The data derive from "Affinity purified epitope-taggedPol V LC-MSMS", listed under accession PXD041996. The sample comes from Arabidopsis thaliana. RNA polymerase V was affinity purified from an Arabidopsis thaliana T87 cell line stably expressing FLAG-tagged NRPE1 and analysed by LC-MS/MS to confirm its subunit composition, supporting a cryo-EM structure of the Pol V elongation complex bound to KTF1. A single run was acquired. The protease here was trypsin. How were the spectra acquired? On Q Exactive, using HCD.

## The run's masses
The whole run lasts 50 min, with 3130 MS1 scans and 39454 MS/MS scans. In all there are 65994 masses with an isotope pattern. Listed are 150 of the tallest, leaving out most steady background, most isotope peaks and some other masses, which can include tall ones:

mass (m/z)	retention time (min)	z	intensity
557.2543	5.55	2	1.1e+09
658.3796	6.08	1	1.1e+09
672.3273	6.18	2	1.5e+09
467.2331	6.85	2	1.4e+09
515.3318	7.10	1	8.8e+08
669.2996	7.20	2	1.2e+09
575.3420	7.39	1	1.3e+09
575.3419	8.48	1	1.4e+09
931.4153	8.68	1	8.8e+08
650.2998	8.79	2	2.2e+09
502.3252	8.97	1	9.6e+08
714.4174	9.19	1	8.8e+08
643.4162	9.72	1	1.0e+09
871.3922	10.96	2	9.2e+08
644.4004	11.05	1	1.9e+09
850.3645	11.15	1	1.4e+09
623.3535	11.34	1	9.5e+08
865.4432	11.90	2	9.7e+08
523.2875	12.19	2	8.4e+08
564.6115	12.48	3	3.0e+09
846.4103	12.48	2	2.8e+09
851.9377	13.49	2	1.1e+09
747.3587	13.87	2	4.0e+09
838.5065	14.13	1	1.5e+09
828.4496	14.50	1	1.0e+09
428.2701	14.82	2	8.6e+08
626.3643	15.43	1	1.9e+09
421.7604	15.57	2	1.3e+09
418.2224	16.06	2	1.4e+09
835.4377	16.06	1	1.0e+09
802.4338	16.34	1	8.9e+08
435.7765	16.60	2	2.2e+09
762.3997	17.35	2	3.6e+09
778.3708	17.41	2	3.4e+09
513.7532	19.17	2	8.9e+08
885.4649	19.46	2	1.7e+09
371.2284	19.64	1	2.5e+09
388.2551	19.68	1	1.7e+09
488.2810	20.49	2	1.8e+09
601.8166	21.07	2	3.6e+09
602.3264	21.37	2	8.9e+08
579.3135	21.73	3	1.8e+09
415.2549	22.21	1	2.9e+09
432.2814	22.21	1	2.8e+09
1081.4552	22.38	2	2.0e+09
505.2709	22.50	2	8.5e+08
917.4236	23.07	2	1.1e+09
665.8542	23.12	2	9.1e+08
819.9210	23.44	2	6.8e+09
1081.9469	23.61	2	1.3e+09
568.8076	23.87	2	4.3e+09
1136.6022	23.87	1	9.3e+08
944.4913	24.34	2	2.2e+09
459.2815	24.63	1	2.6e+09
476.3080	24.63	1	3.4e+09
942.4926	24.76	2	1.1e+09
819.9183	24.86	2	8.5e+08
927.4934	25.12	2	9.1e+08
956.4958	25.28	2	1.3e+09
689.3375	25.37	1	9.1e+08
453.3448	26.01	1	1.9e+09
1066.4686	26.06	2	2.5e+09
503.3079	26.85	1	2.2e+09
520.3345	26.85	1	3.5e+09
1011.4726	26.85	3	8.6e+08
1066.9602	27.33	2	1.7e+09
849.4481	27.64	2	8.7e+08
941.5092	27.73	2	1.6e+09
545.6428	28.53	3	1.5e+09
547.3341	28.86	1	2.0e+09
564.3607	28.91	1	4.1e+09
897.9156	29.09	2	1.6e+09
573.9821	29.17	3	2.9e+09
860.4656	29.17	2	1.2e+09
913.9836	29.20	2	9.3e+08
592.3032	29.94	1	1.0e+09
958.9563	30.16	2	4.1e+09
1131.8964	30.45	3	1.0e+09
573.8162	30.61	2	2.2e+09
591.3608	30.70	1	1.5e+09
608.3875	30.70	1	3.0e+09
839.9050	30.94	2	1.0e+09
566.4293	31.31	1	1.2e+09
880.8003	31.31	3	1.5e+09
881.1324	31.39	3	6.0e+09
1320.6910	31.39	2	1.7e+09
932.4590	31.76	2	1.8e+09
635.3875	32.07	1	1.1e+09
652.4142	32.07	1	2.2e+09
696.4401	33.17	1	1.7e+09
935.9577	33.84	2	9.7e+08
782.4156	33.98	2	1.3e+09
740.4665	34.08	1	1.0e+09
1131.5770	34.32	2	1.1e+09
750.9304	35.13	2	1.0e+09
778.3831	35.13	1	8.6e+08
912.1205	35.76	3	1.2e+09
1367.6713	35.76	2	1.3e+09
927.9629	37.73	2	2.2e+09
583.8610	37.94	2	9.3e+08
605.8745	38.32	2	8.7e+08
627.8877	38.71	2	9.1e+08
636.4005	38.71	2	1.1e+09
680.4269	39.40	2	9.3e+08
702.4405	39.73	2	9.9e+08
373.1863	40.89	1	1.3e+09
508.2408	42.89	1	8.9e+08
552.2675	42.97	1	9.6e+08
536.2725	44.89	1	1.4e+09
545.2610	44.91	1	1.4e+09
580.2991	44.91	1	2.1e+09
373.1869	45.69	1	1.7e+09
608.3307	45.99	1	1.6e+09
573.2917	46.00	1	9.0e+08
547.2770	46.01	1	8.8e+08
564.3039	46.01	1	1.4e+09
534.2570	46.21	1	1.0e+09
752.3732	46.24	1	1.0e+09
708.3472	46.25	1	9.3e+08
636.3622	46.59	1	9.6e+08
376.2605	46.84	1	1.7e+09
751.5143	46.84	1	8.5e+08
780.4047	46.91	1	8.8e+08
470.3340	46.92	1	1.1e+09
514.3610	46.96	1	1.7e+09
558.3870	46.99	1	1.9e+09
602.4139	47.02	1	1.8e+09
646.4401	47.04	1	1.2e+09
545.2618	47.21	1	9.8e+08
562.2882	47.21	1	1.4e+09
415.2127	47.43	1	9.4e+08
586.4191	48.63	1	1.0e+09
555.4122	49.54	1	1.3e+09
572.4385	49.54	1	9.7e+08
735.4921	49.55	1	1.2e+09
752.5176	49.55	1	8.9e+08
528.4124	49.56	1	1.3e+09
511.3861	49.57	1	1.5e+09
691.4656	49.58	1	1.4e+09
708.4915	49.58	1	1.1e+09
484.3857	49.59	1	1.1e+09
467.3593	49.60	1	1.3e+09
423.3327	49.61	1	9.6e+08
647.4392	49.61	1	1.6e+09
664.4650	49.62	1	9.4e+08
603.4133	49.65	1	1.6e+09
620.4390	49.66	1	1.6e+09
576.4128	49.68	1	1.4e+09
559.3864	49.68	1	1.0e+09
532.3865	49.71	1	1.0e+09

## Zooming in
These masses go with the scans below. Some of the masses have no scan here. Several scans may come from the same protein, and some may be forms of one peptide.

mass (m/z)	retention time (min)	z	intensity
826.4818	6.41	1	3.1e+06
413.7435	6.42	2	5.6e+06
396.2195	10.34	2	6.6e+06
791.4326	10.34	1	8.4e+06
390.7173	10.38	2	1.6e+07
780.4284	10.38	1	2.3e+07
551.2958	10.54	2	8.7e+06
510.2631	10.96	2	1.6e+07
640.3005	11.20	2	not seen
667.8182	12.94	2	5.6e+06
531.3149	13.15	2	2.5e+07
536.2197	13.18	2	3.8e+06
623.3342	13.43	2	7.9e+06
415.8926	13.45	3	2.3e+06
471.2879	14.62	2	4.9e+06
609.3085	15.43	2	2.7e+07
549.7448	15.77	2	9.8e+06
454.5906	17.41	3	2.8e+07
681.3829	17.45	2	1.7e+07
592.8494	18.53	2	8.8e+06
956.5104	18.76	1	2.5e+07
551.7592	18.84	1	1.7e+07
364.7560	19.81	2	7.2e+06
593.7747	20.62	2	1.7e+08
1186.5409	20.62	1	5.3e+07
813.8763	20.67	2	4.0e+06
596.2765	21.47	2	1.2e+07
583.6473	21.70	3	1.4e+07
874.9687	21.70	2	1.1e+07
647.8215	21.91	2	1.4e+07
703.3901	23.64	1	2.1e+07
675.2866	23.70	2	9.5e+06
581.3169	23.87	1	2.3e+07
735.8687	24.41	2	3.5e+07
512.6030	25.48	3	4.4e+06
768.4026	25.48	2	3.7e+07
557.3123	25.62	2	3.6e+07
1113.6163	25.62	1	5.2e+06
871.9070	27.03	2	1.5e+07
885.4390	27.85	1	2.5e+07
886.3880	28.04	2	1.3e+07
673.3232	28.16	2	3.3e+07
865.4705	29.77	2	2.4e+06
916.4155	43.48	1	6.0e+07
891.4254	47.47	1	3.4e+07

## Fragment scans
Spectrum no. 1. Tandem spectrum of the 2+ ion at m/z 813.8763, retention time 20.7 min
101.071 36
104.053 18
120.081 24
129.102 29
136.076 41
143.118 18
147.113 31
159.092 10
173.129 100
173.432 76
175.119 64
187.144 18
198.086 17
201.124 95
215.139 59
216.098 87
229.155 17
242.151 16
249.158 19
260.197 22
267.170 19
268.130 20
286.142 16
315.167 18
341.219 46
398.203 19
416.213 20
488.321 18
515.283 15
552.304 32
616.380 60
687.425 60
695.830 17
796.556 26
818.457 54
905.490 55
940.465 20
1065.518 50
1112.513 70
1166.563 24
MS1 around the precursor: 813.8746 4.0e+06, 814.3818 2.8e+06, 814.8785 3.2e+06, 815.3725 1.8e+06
Possible identities:
1. MSQNTC(cam)SMAGASILR | 99%
Labelled peaks: Q immonium at 101.071; M immonium at 104.053; y1 at 175.119; int. GAS-H2O at 198.086; int. GAS at 216.098; y4 at 488.321; y6 at 616.380; y13-H2O²⁺ at 695.830; y8 at 818.457; y9 at 905.490; y10 at 1065.518; y11 at 1166.563

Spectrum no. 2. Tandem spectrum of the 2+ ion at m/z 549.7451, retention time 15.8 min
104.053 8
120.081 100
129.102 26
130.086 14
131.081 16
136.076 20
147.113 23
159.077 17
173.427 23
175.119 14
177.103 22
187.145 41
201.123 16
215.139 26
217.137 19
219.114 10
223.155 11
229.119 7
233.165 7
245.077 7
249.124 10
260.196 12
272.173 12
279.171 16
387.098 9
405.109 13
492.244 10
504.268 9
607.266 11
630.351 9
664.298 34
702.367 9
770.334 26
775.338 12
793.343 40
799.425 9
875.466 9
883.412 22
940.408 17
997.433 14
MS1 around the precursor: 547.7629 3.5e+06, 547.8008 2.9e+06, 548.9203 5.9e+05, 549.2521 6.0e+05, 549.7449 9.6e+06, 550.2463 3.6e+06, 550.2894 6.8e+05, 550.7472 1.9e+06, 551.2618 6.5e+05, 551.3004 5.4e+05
Possible identities:
1. TGFEC(cam)DELK | 99%
Labelled peaks: F immonium at 120.081; y1-H2O at 129.102; y1-NH3 at 130.086; a2 at 131.081; y1 at 147.113; b2 at 159.077; int. DE at 245.077; y2 at 260.196; int. EC(cam)D-H2O at 387.098; int. EC(cam)D at 405.109; y4 at 504.268; y5 at 664.298; y6-H2O at 775.338; y6 at 793.343; y7 at 940.408; y8 at 997.433

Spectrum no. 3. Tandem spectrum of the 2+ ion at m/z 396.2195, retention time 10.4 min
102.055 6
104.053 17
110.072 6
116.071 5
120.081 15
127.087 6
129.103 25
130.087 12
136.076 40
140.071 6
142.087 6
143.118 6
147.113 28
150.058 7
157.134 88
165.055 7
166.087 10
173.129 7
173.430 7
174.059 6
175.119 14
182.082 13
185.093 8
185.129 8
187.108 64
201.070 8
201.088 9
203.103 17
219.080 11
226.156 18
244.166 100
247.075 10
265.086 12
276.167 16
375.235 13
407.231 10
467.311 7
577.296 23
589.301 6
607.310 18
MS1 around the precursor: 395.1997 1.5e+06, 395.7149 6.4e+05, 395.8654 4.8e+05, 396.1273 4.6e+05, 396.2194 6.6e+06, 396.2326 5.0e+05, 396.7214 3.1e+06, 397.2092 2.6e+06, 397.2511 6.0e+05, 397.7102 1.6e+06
Possible identities:
1. AIEAYPK | 95%
Labelled peaks: E immonium at 102.055; y1-H2O at 129.103; y1-NH3 at 130.087; Y immonium at 136.076; y1 at 147.113; a2 at 157.134; b2 at 185.129; int. EA at 201.088; y2-H2O at 226.156; y2 at 244.166; y3 at 407.231; y5-H2O at 589.301; y5 at 607.310

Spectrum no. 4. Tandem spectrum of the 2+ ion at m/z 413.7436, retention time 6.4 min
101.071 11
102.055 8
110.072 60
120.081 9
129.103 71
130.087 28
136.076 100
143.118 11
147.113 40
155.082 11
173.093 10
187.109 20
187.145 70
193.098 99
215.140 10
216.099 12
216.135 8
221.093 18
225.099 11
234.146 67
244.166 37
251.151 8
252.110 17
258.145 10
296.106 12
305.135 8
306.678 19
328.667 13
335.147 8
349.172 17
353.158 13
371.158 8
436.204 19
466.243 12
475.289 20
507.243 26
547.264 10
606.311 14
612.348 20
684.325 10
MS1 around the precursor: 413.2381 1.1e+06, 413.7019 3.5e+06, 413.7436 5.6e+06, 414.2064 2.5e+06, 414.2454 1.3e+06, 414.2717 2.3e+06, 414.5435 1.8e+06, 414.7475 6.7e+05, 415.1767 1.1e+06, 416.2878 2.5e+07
Possible identities:
1. TIHSQIK | 90%
Labelled peaks: Q immonium at 101.071; H immonium at 110.072; y1-H2O at 129.103; y1-NH3 at 130.087; y1 at 147.113; a2 at 187.145; b2 at 215.140; y5²⁺ at 306.678; int. HSQ-H2O at 335.147; int. HSQ at 353.158; int. IHSQ at 466.243; y4 at 475.289; y5 at 612.348

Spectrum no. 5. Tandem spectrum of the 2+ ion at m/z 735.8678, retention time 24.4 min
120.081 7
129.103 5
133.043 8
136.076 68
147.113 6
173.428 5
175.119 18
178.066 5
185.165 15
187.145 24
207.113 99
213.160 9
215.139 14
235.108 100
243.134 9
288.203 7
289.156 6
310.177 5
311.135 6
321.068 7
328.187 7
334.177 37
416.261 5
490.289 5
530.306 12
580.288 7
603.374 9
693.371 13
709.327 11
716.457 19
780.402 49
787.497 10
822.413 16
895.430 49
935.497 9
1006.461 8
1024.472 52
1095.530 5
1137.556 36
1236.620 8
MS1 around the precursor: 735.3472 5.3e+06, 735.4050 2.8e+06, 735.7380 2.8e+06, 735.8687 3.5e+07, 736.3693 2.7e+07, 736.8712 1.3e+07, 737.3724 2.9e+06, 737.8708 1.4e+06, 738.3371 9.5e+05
Possible identities:
1. AYVLEDSYNQLR | 99%
Labelled peaks: Y immonium at 136.076; y1 at 175.119; int. VL-CO at 185.165; a2 at 207.113; int. VL at 213.160; int. LE-CO at 215.139; b2 at 235.108; int. LE at 243.134; y2 at 288.203; b3 at 334.177; y3 at 416.261; y4 at 530.306; y5 at 693.371; y6 at 780.402; y7 at 895.430; y8-H2O at 1006.461; y8 at 1024.472; y9 at 1137.556; y10 at 1236.620

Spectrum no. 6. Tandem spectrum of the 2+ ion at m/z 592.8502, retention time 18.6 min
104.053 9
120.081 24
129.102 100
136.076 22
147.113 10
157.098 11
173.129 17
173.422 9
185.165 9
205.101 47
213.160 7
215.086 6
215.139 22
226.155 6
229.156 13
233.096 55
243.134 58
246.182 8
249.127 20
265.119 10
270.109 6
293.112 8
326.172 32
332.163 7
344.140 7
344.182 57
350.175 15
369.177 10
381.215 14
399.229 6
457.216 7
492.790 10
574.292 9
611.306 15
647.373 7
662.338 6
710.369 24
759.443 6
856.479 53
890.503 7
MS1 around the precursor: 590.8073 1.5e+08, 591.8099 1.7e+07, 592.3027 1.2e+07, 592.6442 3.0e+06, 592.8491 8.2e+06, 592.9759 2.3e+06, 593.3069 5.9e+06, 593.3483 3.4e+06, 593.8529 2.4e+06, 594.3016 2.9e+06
Possible identities:
1. SLKPGDVLEVK | 75%
2. something unlisted | 25%
Labelled peaks: y1-H2O at 129.102; y1 at 147.113; a2 at 173.129; y2-NH3 at 229.156; y2 at 246.182; y9²⁺ at 492.790; y8 at 856.479

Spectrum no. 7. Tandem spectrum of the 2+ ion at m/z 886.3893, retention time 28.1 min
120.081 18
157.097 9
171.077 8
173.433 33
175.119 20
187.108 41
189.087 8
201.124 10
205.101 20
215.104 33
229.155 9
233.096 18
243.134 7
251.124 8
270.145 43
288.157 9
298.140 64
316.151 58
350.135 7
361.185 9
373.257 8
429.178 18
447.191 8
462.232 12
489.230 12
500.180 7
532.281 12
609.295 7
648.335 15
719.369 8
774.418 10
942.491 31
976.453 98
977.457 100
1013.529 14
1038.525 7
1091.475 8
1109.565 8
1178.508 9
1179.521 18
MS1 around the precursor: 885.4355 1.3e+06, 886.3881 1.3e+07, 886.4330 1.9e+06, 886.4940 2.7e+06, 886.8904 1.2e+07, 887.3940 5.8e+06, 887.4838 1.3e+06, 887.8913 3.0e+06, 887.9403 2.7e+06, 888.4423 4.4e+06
Possible identities:
1. DVTMFSDPC(cam)ASVTGER | 99%
Labelled peaks: F immonium at 120.081; y1 at 175.119; a2 at 187.108; int. VT at 201.124; int. TM-CO at 205.101; b2 at 215.104; int. TM at 233.096; a3 at 288.157; b3-H2O at 298.140; b3 at 316.151; int. FSD at 350.135; y3 at 361.185; b4-H2O at 429.178; b4 at 447.191; y4 at 462.232; y6 at 648.335; y7 at 719.369; y9 at 976.453; y9 iso1 at 977.457; y10 at 1091.475; y11 at 1178.508

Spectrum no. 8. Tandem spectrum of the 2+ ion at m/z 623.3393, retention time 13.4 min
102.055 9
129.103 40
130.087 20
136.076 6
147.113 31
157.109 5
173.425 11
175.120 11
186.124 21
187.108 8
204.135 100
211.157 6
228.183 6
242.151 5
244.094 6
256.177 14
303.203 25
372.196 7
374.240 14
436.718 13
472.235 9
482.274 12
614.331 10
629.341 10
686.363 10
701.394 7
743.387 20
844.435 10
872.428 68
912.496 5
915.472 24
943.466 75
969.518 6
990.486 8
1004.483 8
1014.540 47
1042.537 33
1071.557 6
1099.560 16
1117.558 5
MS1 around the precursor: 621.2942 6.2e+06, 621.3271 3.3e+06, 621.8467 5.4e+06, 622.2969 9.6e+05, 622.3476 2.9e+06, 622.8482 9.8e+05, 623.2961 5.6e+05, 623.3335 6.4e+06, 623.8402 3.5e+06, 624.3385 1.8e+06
Possible identities:
1. RVPEFGGEAVGK | 90%
Labelled peaks: E immonium at 102.055; y1-H2O at 129.103; y1-NH3 at 130.087; y1 at 147.113; y2-H2O at 186.124; y2-NH3 at 187.108; y2 at 204.135; a2 at 228.183; int. GGE at 244.094; b2 at 256.177; y3 at 303.203; b7²⁺ at 372.196; y4 at 374.240; b8²⁺ at 436.718; b9²⁺ at 472.235; b4 at 482.274; precursor-H2O²⁺ at 614.331; b5 at 629.341; b6 at 686.363; b7 at 743.387; a8 at 844.435; b8 at 872.428; a9 at 915.472; b9 at 943.466; y10 at 990.486; a10 at 1014.540; b10 at 1042.537; y11-H2O at 1071.557; b11 at 1099.560

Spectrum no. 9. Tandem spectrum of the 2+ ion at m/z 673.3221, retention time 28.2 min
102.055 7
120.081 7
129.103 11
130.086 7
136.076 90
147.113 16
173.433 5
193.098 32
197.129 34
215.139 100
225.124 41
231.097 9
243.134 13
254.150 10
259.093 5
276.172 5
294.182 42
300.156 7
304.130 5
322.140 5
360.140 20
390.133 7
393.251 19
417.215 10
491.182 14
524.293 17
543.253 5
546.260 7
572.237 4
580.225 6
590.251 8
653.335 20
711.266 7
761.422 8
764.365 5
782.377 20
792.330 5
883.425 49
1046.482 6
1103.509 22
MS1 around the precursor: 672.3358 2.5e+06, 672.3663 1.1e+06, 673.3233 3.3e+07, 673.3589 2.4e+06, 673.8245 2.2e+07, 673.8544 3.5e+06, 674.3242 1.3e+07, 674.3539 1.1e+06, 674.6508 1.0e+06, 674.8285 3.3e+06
Possible identities:
1. ELGYTEEMVFK | 99%
Labelled peaks: a1 at 102.055; F immonium at 120.081; y1-H2O at 129.103; y1-NH3 at 130.086; Y immonium at 136.076; y1 at 147.113; a2 at 215.139; b2-H2O at 225.124; int. TE at 231.097; b2 at 243.134; int. EE at 259.093; y2-H2O at 276.172; y2 at 294.182; b3 at 300.156; int. GYT-H2O at 304.130; int. GYT at 322.140; int. TEE at 360.140; int. EEM at 390.133; y3 at 393.251; int. TEEM at 491.182; y4 at 524.293; y9-H2O²⁺ at 543.253; b5-H2O at 546.260; y5 at 653.335; y6-H2O at 764.365; y6 at 782.377; y7 at 883.425; y8 at 1046.482; y9 at 1103.509

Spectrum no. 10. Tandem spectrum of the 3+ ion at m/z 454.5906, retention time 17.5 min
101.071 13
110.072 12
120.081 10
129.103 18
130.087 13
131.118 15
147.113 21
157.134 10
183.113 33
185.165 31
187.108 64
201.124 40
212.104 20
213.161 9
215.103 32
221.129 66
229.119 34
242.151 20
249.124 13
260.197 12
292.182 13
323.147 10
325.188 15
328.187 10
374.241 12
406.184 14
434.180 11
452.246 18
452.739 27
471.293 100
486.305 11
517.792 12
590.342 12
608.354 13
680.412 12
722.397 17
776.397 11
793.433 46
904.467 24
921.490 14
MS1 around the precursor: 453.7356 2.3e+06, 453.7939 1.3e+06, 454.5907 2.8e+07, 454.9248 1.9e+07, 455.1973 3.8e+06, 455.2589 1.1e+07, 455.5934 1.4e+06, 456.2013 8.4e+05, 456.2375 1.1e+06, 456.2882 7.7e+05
Possible identities:
1. LDVLQANHPNLK | 99%
Labelled peaks: Q immonium at 101.071; H immonium at 110.072; y1-H2O at 129.103; y1-NH3 at 130.087; y1 at 147.113; int. VL-CO at 185.165; int. DV-CO at 187.108; a2 at 201.124; int. PN at 212.104; int. VL at 213.161; int. DV at 215.103; b2 at 229.119; int. LQ at 242.151; y2 at 260.197; int. ANH at 323.147; int. PNL at 325.188; b3 at 328.187; y3 at 374.241; y8-NH3²⁺ at 452.739; y4 at 471.293; y9²⁺ at 517.792; y5 at 608.354; y6 at 722.397; y7 at 793.433; y8-NH3 at 904.467; y8 at 921.490

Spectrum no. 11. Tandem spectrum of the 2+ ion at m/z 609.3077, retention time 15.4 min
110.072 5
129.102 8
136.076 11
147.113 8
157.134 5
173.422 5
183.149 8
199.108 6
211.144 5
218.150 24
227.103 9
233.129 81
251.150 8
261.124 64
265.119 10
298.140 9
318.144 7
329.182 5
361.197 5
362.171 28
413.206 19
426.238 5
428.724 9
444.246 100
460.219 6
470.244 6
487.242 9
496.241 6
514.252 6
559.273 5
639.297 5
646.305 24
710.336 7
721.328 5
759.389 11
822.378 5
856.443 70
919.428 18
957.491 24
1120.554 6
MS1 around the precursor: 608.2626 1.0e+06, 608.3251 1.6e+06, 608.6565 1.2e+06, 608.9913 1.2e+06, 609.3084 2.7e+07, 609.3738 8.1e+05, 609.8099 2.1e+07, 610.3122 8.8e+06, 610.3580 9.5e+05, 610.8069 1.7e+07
Possible identities:
1. PYTPISDPEAK | 99%
Labelled peaks: y1-H2O at 129.102; Y immonium at 136.076; y1 at 147.113; int. PI-CO at 183.149; int. TP at 199.108; int. PI at 211.144; y2 at 218.150; int. PE at 227.103; a2 at 233.129; b2 at 261.124; int. YT at 265.119; int. PEA at 298.140; y3-H2O at 329.182; b3 at 362.171; int. PISD at 413.206; y4-H2O at 426.238; y8²⁺ at 428.724; y4 at 444.246; y9-H2O²⁺ at 470.244; y5 at 559.273; int. PISDPE at 639.297; y6 at 646.305; y7 at 759.389; y8 at 856.443; y9 at 957.491; y10 at 1120.554

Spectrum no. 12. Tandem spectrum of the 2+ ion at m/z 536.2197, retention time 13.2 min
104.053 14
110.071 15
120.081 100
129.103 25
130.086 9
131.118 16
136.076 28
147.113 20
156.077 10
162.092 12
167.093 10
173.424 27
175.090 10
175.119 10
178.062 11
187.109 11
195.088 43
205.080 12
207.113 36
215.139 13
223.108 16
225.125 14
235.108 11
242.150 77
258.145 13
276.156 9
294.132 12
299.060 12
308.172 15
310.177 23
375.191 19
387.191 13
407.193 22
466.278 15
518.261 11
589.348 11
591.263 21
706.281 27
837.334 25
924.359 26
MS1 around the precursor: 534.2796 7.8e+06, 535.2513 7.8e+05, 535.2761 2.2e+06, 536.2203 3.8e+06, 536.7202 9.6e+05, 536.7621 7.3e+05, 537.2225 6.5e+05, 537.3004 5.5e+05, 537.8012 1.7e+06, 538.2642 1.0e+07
Possible identities:
1. FSMDADEEK | 99%
Labelled peaks: M immonium at 104.053; F immonium at 120.081; y1-H2O at 129.103; y1-NH3 at 130.086; y1 at 147.113; a2 at 207.113; b2 at 235.108; y2-H2O at 258.145; y2 at 276.156; y3-H2O at 387.191; y5 at 591.263; y6 at 706.281; y7 at 837.334; y8 at 924.359

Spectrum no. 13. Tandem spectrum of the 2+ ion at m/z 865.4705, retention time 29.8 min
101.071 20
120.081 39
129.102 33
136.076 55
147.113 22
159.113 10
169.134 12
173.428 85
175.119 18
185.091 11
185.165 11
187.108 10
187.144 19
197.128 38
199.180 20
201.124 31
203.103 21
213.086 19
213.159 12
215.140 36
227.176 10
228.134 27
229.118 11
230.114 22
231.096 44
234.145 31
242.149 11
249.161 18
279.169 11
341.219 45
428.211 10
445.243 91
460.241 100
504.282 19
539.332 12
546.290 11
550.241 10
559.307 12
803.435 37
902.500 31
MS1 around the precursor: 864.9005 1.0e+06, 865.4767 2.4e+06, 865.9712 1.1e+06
Possible identities:
1. ITLGNESIVGSLTPSNK | 90%
Labelled peaks: y1-H2O at 129.102; y1 at 147.113; a2 at 187.144; b2-H2O at 197.128; b2 at 215.140; y4-NH3 at 428.211; y4 at 445.243; y5 at 546.290; y8 at 803.435; y9 at 902.500

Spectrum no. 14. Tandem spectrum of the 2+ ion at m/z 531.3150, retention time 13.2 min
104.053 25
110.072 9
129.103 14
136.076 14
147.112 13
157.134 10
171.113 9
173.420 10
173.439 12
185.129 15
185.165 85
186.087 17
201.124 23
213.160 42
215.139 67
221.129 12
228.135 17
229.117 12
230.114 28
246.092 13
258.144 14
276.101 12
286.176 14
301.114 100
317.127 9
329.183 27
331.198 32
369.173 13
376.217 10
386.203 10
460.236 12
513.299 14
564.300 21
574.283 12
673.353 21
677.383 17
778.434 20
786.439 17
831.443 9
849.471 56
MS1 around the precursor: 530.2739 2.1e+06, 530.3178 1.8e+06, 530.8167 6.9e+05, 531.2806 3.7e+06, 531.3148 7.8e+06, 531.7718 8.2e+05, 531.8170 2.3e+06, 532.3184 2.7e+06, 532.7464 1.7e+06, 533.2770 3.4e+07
Possible identities:
1. VLATLSTTQK | 99%
Labelled peaks: y1-H2O at 129.103; y1 at 147.112; a2 at 185.165; b2 at 213.160; y2-NH3 at 258.144; int. LAT at 286.176; y3 at 376.217; y4-NH3 at 460.236; y5 at 564.300; y6 at 677.383; y7 at 778.434; y8 at 849.471

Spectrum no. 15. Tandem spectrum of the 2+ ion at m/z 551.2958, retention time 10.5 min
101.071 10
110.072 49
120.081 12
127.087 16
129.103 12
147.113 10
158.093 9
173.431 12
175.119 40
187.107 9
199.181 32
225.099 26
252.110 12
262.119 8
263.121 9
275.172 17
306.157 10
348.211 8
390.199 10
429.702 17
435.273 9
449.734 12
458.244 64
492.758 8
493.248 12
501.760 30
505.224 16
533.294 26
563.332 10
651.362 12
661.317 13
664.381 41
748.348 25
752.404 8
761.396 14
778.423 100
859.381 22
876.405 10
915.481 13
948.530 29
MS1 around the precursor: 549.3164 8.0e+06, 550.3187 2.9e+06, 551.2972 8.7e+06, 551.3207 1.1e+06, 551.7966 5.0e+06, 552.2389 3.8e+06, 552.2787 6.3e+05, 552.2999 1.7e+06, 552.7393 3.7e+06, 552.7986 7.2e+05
Possible identities:
1. VSHNTQLFR | 99%
Labelled peaks: Q immonium at 101.071; H immonium at 110.072; F immonium at 120.081; y1-NH3 at 158.093; y1 at 175.119; b2 at 187.107; int. SH at 225.099; int. HN at 252.110; b3-H2O at 306.157; y3 at 435.273; y7-NH3²⁺ at 449.734; y7²⁺ at 458.244; y8-H2O²⁺ at 492.758; y8-NH3²⁺ at 493.248; y8²⁺ at 501.760; y4 at 563.332; y5 at 664.381; y6-NH3 at 761.396; y6 at 778.423; y7 at 915.481
Likely also present: LIQSGVDDGAK, 2+, precursor 551.79. Ions: y1 at 147.113; y3 at 275.172; y4 at 390.199; y5 at 505.224; y7 at 661.317; y8 at 748.348; y9 at 876.405

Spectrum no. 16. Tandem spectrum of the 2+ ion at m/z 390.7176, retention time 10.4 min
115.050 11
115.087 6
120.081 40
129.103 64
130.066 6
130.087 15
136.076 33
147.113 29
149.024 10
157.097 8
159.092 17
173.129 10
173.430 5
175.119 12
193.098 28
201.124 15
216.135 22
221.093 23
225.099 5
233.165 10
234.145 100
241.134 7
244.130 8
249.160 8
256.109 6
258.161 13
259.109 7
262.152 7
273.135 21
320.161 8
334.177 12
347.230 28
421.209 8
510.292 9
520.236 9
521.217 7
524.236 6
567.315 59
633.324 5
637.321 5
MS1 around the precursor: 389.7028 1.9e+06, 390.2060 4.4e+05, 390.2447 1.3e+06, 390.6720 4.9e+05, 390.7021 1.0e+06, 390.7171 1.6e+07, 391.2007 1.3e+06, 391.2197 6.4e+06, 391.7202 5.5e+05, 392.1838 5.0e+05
Possible identities:
1. GGVGYISK | 99%
Labelled peaks: b2 at 115.050; y1-H2O at 129.103; y1-NH3 at 130.087; Y immonium at 136.076; y1 at 147.113; int. GV at 157.097; int. IS-CO at 173.129; int. GY-CO at 193.098; int. IS at 201.124; y2-H2O at 216.135; int. GY at 221.093; y2 at 234.145; int. VGY at 320.161; int. GYI at 334.177; y3 at 347.230; int. GYIS at 421.209; y4 at 510.292; y5 at 567.315

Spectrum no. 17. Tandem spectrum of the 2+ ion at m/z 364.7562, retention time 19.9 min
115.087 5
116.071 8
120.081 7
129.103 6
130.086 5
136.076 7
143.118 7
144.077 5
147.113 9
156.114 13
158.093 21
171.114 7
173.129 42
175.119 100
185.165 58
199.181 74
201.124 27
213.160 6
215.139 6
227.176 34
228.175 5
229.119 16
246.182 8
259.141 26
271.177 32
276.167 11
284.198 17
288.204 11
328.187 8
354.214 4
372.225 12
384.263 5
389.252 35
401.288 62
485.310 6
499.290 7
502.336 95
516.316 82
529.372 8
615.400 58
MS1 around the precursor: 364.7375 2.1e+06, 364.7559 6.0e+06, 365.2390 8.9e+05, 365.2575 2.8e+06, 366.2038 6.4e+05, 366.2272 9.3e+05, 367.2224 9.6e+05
Possible identities:
1. LLLKGGK | 85%
2. something unlisted | 15%
Labelled peaks: y1-H2O at 129.103; y1-NH3 at 130.086; y1 at 147.113; a2 at 199.181; b2 at 227.176; y4-NH3 at 372.225; y4 at 389.252; y5-NH3 at 485.310; y5 at 502.336

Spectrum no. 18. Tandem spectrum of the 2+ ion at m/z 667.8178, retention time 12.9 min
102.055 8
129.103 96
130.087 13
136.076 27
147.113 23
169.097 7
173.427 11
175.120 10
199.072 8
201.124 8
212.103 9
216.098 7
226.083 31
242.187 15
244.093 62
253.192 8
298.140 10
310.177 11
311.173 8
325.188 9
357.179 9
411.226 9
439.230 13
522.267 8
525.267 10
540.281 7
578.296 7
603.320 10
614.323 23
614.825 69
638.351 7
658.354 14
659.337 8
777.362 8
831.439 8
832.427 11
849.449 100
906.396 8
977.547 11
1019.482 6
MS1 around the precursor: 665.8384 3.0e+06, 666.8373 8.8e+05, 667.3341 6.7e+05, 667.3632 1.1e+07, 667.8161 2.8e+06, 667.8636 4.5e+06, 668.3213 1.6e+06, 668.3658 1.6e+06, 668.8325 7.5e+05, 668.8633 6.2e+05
Possible identities:
1. VSELENDC(cam)IQK | 90%
Labelled peaks: E immonium at 102.055; y1-H2O at 129.103; y1-NH3 at 130.087; y1 at 147.113; b2-H2O at 169.097; b3-H2O at 298.140; b4-H2O at 411.226; y6 at 777.362; y7 at 906.396; y8 at 1019.482

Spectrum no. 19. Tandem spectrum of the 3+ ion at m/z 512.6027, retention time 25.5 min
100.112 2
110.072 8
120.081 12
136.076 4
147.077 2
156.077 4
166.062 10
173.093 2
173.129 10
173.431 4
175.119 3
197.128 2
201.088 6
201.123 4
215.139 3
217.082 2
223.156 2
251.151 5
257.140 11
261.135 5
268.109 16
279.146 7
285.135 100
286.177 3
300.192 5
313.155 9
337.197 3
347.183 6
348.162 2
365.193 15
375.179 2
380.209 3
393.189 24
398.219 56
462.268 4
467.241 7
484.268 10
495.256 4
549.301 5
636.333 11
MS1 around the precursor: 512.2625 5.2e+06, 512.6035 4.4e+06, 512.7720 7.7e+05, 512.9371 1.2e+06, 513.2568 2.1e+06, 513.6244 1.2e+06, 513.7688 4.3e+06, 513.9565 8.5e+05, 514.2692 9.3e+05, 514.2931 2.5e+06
Possible identities:
1. ELSELASGLSSSTVR | 90%
Labelled peaks: y1 at 175.119; a2 at 215.139; y4 at 462.268; y5 at 549.301; y6 at 636.333

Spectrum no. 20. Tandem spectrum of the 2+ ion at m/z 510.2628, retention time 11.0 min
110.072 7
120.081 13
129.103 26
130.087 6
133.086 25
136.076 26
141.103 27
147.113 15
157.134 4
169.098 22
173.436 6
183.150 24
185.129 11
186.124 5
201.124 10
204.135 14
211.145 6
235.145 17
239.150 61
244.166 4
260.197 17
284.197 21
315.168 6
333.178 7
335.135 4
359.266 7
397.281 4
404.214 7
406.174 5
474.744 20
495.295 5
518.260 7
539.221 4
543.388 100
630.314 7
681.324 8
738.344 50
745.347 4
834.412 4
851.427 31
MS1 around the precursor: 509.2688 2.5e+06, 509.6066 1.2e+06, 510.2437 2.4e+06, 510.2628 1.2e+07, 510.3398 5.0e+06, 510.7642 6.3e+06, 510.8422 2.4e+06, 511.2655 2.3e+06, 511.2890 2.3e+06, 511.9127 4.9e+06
Possible identities:
1. APLGYNAEGK | 99%
Labelled peaks: y1-H2O at 129.103; y1-NH3 at 130.087; Y immonium at 136.076; a2 at 141.103; y1 at 147.113; b2 at 169.098; y2-H2O at 186.124; y2 at 204.135; y3-H2O at 315.168; y3 at 333.178; int. GYN at 335.135; y4 at 404.214; int. GYNA at 406.174; y9²⁺ at 474.744; y5 at 518.260; y6 at 681.324; y7 at 738.344; y8 at 851.427

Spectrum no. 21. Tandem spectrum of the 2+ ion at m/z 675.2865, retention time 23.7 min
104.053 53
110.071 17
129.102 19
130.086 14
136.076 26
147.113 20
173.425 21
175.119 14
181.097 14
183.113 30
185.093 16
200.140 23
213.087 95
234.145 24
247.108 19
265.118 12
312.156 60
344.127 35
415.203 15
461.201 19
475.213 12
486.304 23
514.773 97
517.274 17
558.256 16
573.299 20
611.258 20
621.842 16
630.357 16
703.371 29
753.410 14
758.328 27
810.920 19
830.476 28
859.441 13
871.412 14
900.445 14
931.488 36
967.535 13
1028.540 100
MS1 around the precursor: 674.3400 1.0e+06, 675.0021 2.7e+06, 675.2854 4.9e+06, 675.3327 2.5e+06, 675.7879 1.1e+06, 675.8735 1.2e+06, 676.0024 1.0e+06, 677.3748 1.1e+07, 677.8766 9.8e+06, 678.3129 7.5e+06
Possible identities:
1. GSSSC(cam)LFFEC(cam)R | 85%
2. something unlisted | 15%
Labelled peaks: y1 at 175.119; y4 at 611.258; y5 at 758.328; y6 at 871.412

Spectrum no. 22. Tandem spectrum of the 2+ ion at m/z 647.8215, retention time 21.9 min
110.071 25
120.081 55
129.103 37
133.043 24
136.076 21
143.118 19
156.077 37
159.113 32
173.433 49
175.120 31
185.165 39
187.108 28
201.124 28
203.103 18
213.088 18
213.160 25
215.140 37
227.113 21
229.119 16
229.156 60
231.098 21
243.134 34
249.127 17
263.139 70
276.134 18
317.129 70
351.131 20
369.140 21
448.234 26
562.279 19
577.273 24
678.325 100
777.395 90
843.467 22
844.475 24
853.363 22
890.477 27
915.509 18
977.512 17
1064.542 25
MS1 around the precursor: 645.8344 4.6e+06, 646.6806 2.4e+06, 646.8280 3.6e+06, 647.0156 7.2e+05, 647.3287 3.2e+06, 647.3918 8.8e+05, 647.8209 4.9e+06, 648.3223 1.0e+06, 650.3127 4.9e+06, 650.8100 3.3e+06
Possible identities:
1. ETSSLVTELC(cam)R | 99%
Labelled peaks: C(cam) immonium at 133.043; y1 at 175.120; a2 at 203.103; b2-H2O at 213.088; b2 at 231.098; y3 at 448.234; y4 at 577.273; y5 at 678.325; y6 at 777.395; y7 at 890.477; y8 at 977.512; y9 at 1064.542

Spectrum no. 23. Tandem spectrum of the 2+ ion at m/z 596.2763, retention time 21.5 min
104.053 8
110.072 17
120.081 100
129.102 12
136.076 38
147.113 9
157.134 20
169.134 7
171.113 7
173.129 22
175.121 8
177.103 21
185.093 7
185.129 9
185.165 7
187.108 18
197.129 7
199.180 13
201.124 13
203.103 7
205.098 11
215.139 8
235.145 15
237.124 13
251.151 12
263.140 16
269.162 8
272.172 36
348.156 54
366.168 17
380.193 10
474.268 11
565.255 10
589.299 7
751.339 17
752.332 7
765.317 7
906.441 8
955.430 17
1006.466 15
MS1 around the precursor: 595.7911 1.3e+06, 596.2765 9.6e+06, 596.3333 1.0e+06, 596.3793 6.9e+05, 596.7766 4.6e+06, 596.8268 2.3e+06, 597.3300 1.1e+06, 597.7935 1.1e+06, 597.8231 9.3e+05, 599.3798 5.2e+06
Possible identities:
1. IHEANEGFGFA | 65%
2. something unlisted | 35%
Labelled peaks: H immonium at 110.072; F immonium at 120.081; y2 at 237.124; b2 at 251.151; b3 at 380.193; b7 at 751.339; b9 at 955.430

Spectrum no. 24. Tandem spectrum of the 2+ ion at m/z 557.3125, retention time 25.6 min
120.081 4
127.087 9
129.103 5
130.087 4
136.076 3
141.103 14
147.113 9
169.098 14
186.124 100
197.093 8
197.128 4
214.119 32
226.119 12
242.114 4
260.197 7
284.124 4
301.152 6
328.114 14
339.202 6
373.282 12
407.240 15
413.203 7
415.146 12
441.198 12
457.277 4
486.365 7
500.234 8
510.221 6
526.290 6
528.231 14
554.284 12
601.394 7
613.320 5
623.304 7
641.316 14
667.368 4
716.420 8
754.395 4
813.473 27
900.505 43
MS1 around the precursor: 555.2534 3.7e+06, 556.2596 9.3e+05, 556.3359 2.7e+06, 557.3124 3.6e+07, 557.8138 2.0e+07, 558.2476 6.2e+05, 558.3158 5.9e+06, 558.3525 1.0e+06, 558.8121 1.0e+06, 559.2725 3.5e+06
Possible identities:
1. NVSPDDILLK | 99%
Labelled peaks: y1-H2O at 129.103; y1-NH3 at 130.087; y1 at 147.113; a2 at 186.124; b2-NH3 at 197.093; b2 at 214.119; y2 at 260.197; b3-NH3 at 284.124; b3 at 301.152; int. PDD at 328.114; y3 at 373.282; y7²⁺ at 407.240; int. SPDD at 415.146; int. PDDI at 441.198; y4 at 486.365; int. PDDIL at 554.284; y5 at 601.394; int. PDDILL at 667.368; y6 at 716.420; y7 at 813.473; y8 at 900.505

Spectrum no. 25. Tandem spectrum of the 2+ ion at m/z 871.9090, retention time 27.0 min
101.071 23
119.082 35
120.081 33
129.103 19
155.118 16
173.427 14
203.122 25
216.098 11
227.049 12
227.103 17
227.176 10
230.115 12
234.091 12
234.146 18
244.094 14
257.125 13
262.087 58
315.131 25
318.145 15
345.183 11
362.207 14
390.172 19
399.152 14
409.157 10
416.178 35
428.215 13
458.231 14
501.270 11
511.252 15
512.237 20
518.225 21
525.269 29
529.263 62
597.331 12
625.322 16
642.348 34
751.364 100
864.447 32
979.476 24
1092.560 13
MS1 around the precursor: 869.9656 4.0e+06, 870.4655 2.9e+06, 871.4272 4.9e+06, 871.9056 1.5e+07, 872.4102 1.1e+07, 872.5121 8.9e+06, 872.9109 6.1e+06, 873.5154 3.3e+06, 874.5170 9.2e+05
Possible identities:
1. TC(cam)FNQLDLPEYQSK | 99%
Labelled peaks: Q immonium at 101.071; F immonium at 120.081; y1-H2O at 129.103; a2 at 234.091; y2 at 234.146; b2 at 262.087; y3 at 362.207; b3 at 409.157; int. PEYQ at 518.225; y4 at 525.269; y6 at 751.364; y7 at 864.447; y8 at 979.476; y9 at 1092.560

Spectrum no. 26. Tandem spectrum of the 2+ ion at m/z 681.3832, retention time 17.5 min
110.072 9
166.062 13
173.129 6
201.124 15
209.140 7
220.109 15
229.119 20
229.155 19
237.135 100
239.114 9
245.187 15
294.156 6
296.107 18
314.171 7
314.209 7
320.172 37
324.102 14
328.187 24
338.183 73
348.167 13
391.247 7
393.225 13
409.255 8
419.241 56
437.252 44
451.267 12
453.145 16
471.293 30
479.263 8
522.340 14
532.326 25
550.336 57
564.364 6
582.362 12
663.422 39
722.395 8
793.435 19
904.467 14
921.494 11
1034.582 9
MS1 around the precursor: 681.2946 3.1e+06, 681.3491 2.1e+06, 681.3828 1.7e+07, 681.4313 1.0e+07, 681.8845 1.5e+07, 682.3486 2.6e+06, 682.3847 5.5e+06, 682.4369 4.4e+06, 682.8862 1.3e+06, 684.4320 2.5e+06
The same neutral mass as scan 10, at another charge and at about the same time. Shared peaks include that scan's b2, b3, y4, y6, y7 and y8.
Possible identities:
1. LDVLQANHPNLK | 99%
Labelled peaks: H immonium at 110.072; a2 at 201.124; b2 at 229.119; b3 at 328.187; y4 at 471.293; y6 at 722.395; y7 at 793.435; y8-NH3 at 904.467; y8 at 921.494; y9 at 1034.582

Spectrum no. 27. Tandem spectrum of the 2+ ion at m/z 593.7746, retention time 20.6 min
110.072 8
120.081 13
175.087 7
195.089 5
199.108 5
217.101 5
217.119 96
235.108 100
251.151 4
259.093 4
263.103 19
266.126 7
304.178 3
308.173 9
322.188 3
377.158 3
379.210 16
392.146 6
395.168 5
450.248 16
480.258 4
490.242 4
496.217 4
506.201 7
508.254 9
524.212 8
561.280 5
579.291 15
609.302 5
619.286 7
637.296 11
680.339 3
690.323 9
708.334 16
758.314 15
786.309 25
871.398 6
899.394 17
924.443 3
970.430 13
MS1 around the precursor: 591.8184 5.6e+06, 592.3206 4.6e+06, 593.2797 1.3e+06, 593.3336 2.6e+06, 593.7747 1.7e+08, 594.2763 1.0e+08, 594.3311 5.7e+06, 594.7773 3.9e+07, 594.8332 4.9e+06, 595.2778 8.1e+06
Possible identities:
1. DFEEAGHLAPT | 98%
Labelled peaks: H immonium at 110.072; F immonium at 120.081; int. GH at 195.089; y2-H2O at 199.108; y2 at 217.119; a2 at 235.108; int. HL at 251.151; int. EE at 259.093; b2 at 263.103; int. AGH at 266.126; int. GHL at 308.173; int. HLA at 322.188; int. AGHL at 379.210; b3 at 392.146; int. EAGH at 395.168; a7 at 758.314; b7 at 786.309; a8 at 871.398; b8 at 899.394; y9 at 924.443; b9 at 970.430

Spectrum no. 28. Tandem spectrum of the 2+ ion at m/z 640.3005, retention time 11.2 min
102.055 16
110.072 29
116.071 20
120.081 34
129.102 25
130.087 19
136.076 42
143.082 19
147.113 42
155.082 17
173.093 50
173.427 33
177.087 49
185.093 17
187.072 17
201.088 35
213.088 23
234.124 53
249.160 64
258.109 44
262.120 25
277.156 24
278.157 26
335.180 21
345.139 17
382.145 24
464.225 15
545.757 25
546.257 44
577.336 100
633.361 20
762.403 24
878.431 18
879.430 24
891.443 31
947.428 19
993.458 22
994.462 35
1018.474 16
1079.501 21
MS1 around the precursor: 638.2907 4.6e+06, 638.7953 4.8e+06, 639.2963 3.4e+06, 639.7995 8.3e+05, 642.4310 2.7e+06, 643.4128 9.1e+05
Possible identities:
1. AEGMEESNTLAK | 99%
Labelled peaks: E immonium at 102.055; y1-H2O at 129.102; y1-NH3 at 130.087; y1 at 147.113; a2 at 173.093; b2 at 201.088; b3 at 258.109; y6 at 633.361; y7 at 762.403; y8 at 891.443; y10 at 1079.501

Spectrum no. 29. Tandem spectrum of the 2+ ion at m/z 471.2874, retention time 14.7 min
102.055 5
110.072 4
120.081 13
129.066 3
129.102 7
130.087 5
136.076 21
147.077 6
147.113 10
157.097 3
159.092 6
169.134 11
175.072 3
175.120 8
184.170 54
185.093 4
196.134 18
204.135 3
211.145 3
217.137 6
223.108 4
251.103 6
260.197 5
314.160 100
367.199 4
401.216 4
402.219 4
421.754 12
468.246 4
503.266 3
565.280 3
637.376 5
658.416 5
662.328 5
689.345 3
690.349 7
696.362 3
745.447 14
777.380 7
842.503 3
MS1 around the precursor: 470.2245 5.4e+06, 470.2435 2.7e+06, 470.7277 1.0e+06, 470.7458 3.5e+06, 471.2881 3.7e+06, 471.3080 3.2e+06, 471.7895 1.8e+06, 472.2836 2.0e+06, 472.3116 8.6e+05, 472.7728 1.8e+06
Possible identities:
1. VPSSTPLIK | 90%
Labelled peaks: y1-H2O at 129.102; y1-NH3 at 130.087; y1 at 147.113; a2 at 169.134; y2 at 260.197; y8²⁺ at 421.754; y6 at 658.416; y7 at 745.447; y8 at 842.503

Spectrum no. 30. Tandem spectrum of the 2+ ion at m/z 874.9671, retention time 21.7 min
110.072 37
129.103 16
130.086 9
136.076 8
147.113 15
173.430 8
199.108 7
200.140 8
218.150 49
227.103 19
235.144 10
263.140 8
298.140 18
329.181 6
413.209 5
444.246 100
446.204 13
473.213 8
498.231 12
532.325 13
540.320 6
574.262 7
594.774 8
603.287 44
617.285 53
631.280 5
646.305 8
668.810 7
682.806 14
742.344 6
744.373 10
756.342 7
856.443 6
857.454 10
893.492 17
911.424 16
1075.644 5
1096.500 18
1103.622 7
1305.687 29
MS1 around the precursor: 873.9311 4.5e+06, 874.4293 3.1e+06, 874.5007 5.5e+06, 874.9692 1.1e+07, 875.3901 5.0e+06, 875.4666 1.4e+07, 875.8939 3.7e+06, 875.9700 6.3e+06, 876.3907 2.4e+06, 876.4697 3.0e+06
Against scan 11, this peptide measures about 531.32 Da heavier. Shared peaks include that scan's y1, y2, y4, y6 and y8. Moved by the same mass: that scan's b3 to 893.492 (b7 here).
Possible identities:
1. YVIRPYTPISDPEAK | 99%
Labelled peaks: y1-H2O at 129.103; y1-NH3 at 130.086; Y immonium at 136.076; y1 at 147.113; int. TP at 199.108; y2-H2O at 200.140; y2 at 218.150; int. PE at 227.103; a2 at 235.144; b2 at 263.140; int. PEA at 298.140; y3-H2O at 329.181; y4 at 444.246; b4 at 532.325; y6 at 646.305; y8 at 856.443; b7 at 893.492; b9 at 1103.622; b11 at 1305.687

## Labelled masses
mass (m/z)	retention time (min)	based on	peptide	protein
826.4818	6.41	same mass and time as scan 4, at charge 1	TIHSQIK	At5g53850
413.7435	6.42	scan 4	TIHSQIK	At5g53850
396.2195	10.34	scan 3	AIEAYPK	At5g53850
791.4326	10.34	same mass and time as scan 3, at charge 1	AIEAYPK	At5g53850
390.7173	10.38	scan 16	GGVGYISK	CBR2
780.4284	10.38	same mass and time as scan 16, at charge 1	GGVGYISK	CBR2
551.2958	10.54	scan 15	VSHNTQLFR	CBR2
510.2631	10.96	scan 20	APLGYNAEGK	CBR2
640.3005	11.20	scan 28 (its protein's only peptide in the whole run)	AEGMEESNTLAK	Pseudouridine synthase I TruA alpha/beta domain-containing protein (A0A654EMB0) (rests on one peptide)
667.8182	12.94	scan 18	VSELENDC(cam)IQK	NUA
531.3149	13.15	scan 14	VLATLSTTQK	UPL2
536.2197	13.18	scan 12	FSMDADEEK	UPL2 (or a close relative)
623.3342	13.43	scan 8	RVPEFGGEAVGK	HY5
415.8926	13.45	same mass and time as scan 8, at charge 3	RVPEFGGEAVGK	HY5
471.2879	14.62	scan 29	VPSSTPLIK	NUA
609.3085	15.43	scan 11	PYTPISDPEAK	CBR2
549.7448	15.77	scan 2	TGFEC(cam)DELK	At5g53850
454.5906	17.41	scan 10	LDVLQANHPNLK	CBR2
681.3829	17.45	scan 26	LDVLQANHPNLK	CBR2
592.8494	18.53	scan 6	SLKPGDVLEVK (uncertain)	CBR2, if the peptide is right
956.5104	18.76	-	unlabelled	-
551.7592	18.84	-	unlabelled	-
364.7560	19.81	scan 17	LLLKGGK	P5CSB (or a close relative)
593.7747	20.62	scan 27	DFEEAGHLAPT	PRF2
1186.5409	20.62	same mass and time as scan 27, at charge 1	DFEEAGHLAPT	PRF2
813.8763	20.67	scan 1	MSQNTC(cam)SMAGASILR	UPL2
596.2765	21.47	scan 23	IHEANEGFGFA (uncertain)	UPL2, if the peptide is right
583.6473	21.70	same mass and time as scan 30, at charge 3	YVIRPYTPISDPEAK	CBR2
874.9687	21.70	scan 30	YVIRPYTPISDPEAK	CBR2
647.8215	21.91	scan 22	ETSSLVTELC(cam)R	At5g53850
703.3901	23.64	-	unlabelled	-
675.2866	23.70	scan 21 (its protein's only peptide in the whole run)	GSSSC(cam)LFFEC(cam)R	BRIX1-1 (rests on one peptide)
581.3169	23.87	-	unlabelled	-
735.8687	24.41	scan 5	AYVLEDSYNQLR	UPL2 (or a close relative)
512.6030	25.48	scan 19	ELSELASGLSSSTVR	UPL2
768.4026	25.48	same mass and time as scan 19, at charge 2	ELSELASGLSSSTVR	UPL2
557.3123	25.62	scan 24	NVSPDDILLK	CBR2
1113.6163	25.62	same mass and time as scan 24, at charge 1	NVSPDDILLK	CBR2
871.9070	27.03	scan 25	TC(cam)FNQLDLPEYQSK	UPL2 (or a close relative)
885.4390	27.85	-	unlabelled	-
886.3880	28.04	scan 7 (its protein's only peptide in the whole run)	DVTMFSDPC(cam)ASVTGER	BGLU15 (rests on one peptide)
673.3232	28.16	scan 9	ELGYTEEMVFK	CBR2
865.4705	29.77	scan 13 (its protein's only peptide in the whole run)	ITLGNESIVGSLTPSNK	FIE (rests on one peptide)
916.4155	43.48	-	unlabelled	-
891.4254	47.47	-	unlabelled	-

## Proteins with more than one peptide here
- Scans 1, 5, 12, 14, 19 and 25: 6 peptides of E3 ubiquitin-protein ligase UPL2 (UPL2, Q8H0T4). These scans cover residues 3052-3091, 3303-3314, 3451-3459 and 3624-3637 of its 3658 residues. 3 of the peptides could also come from a close relative. Scan 23 may belong here too.
- Scans 2, 3, 4 and 22: 4 peptides of Probable bifunctional methylthioribulose-1-phosphate dehydratase/enolase-phosphatase E1 (At5g53850, Q9FN41). These scans cover residues 23-33, 187-193, 249-255 and 373-381 of its 507 residues.
- Scans 9, 10, 11, 15, 16, 20, 24, 26 and 30: 8 peptides of NADH-cytochrome b5 reductase-like protein (CBR2, P83291). These scans cover residues 89-97, 118-127, 130-144, 226-235, 238-249, 263-270 and 317-327 of its 328 residues. Scan 6 may belong here too.
- Scans 18 and 29: 2 peptides of Nuclear-pore anchor (NUA, A4GSN8). These scans cover residues 1014-1024 and 1657-1665 of its 2093 residues.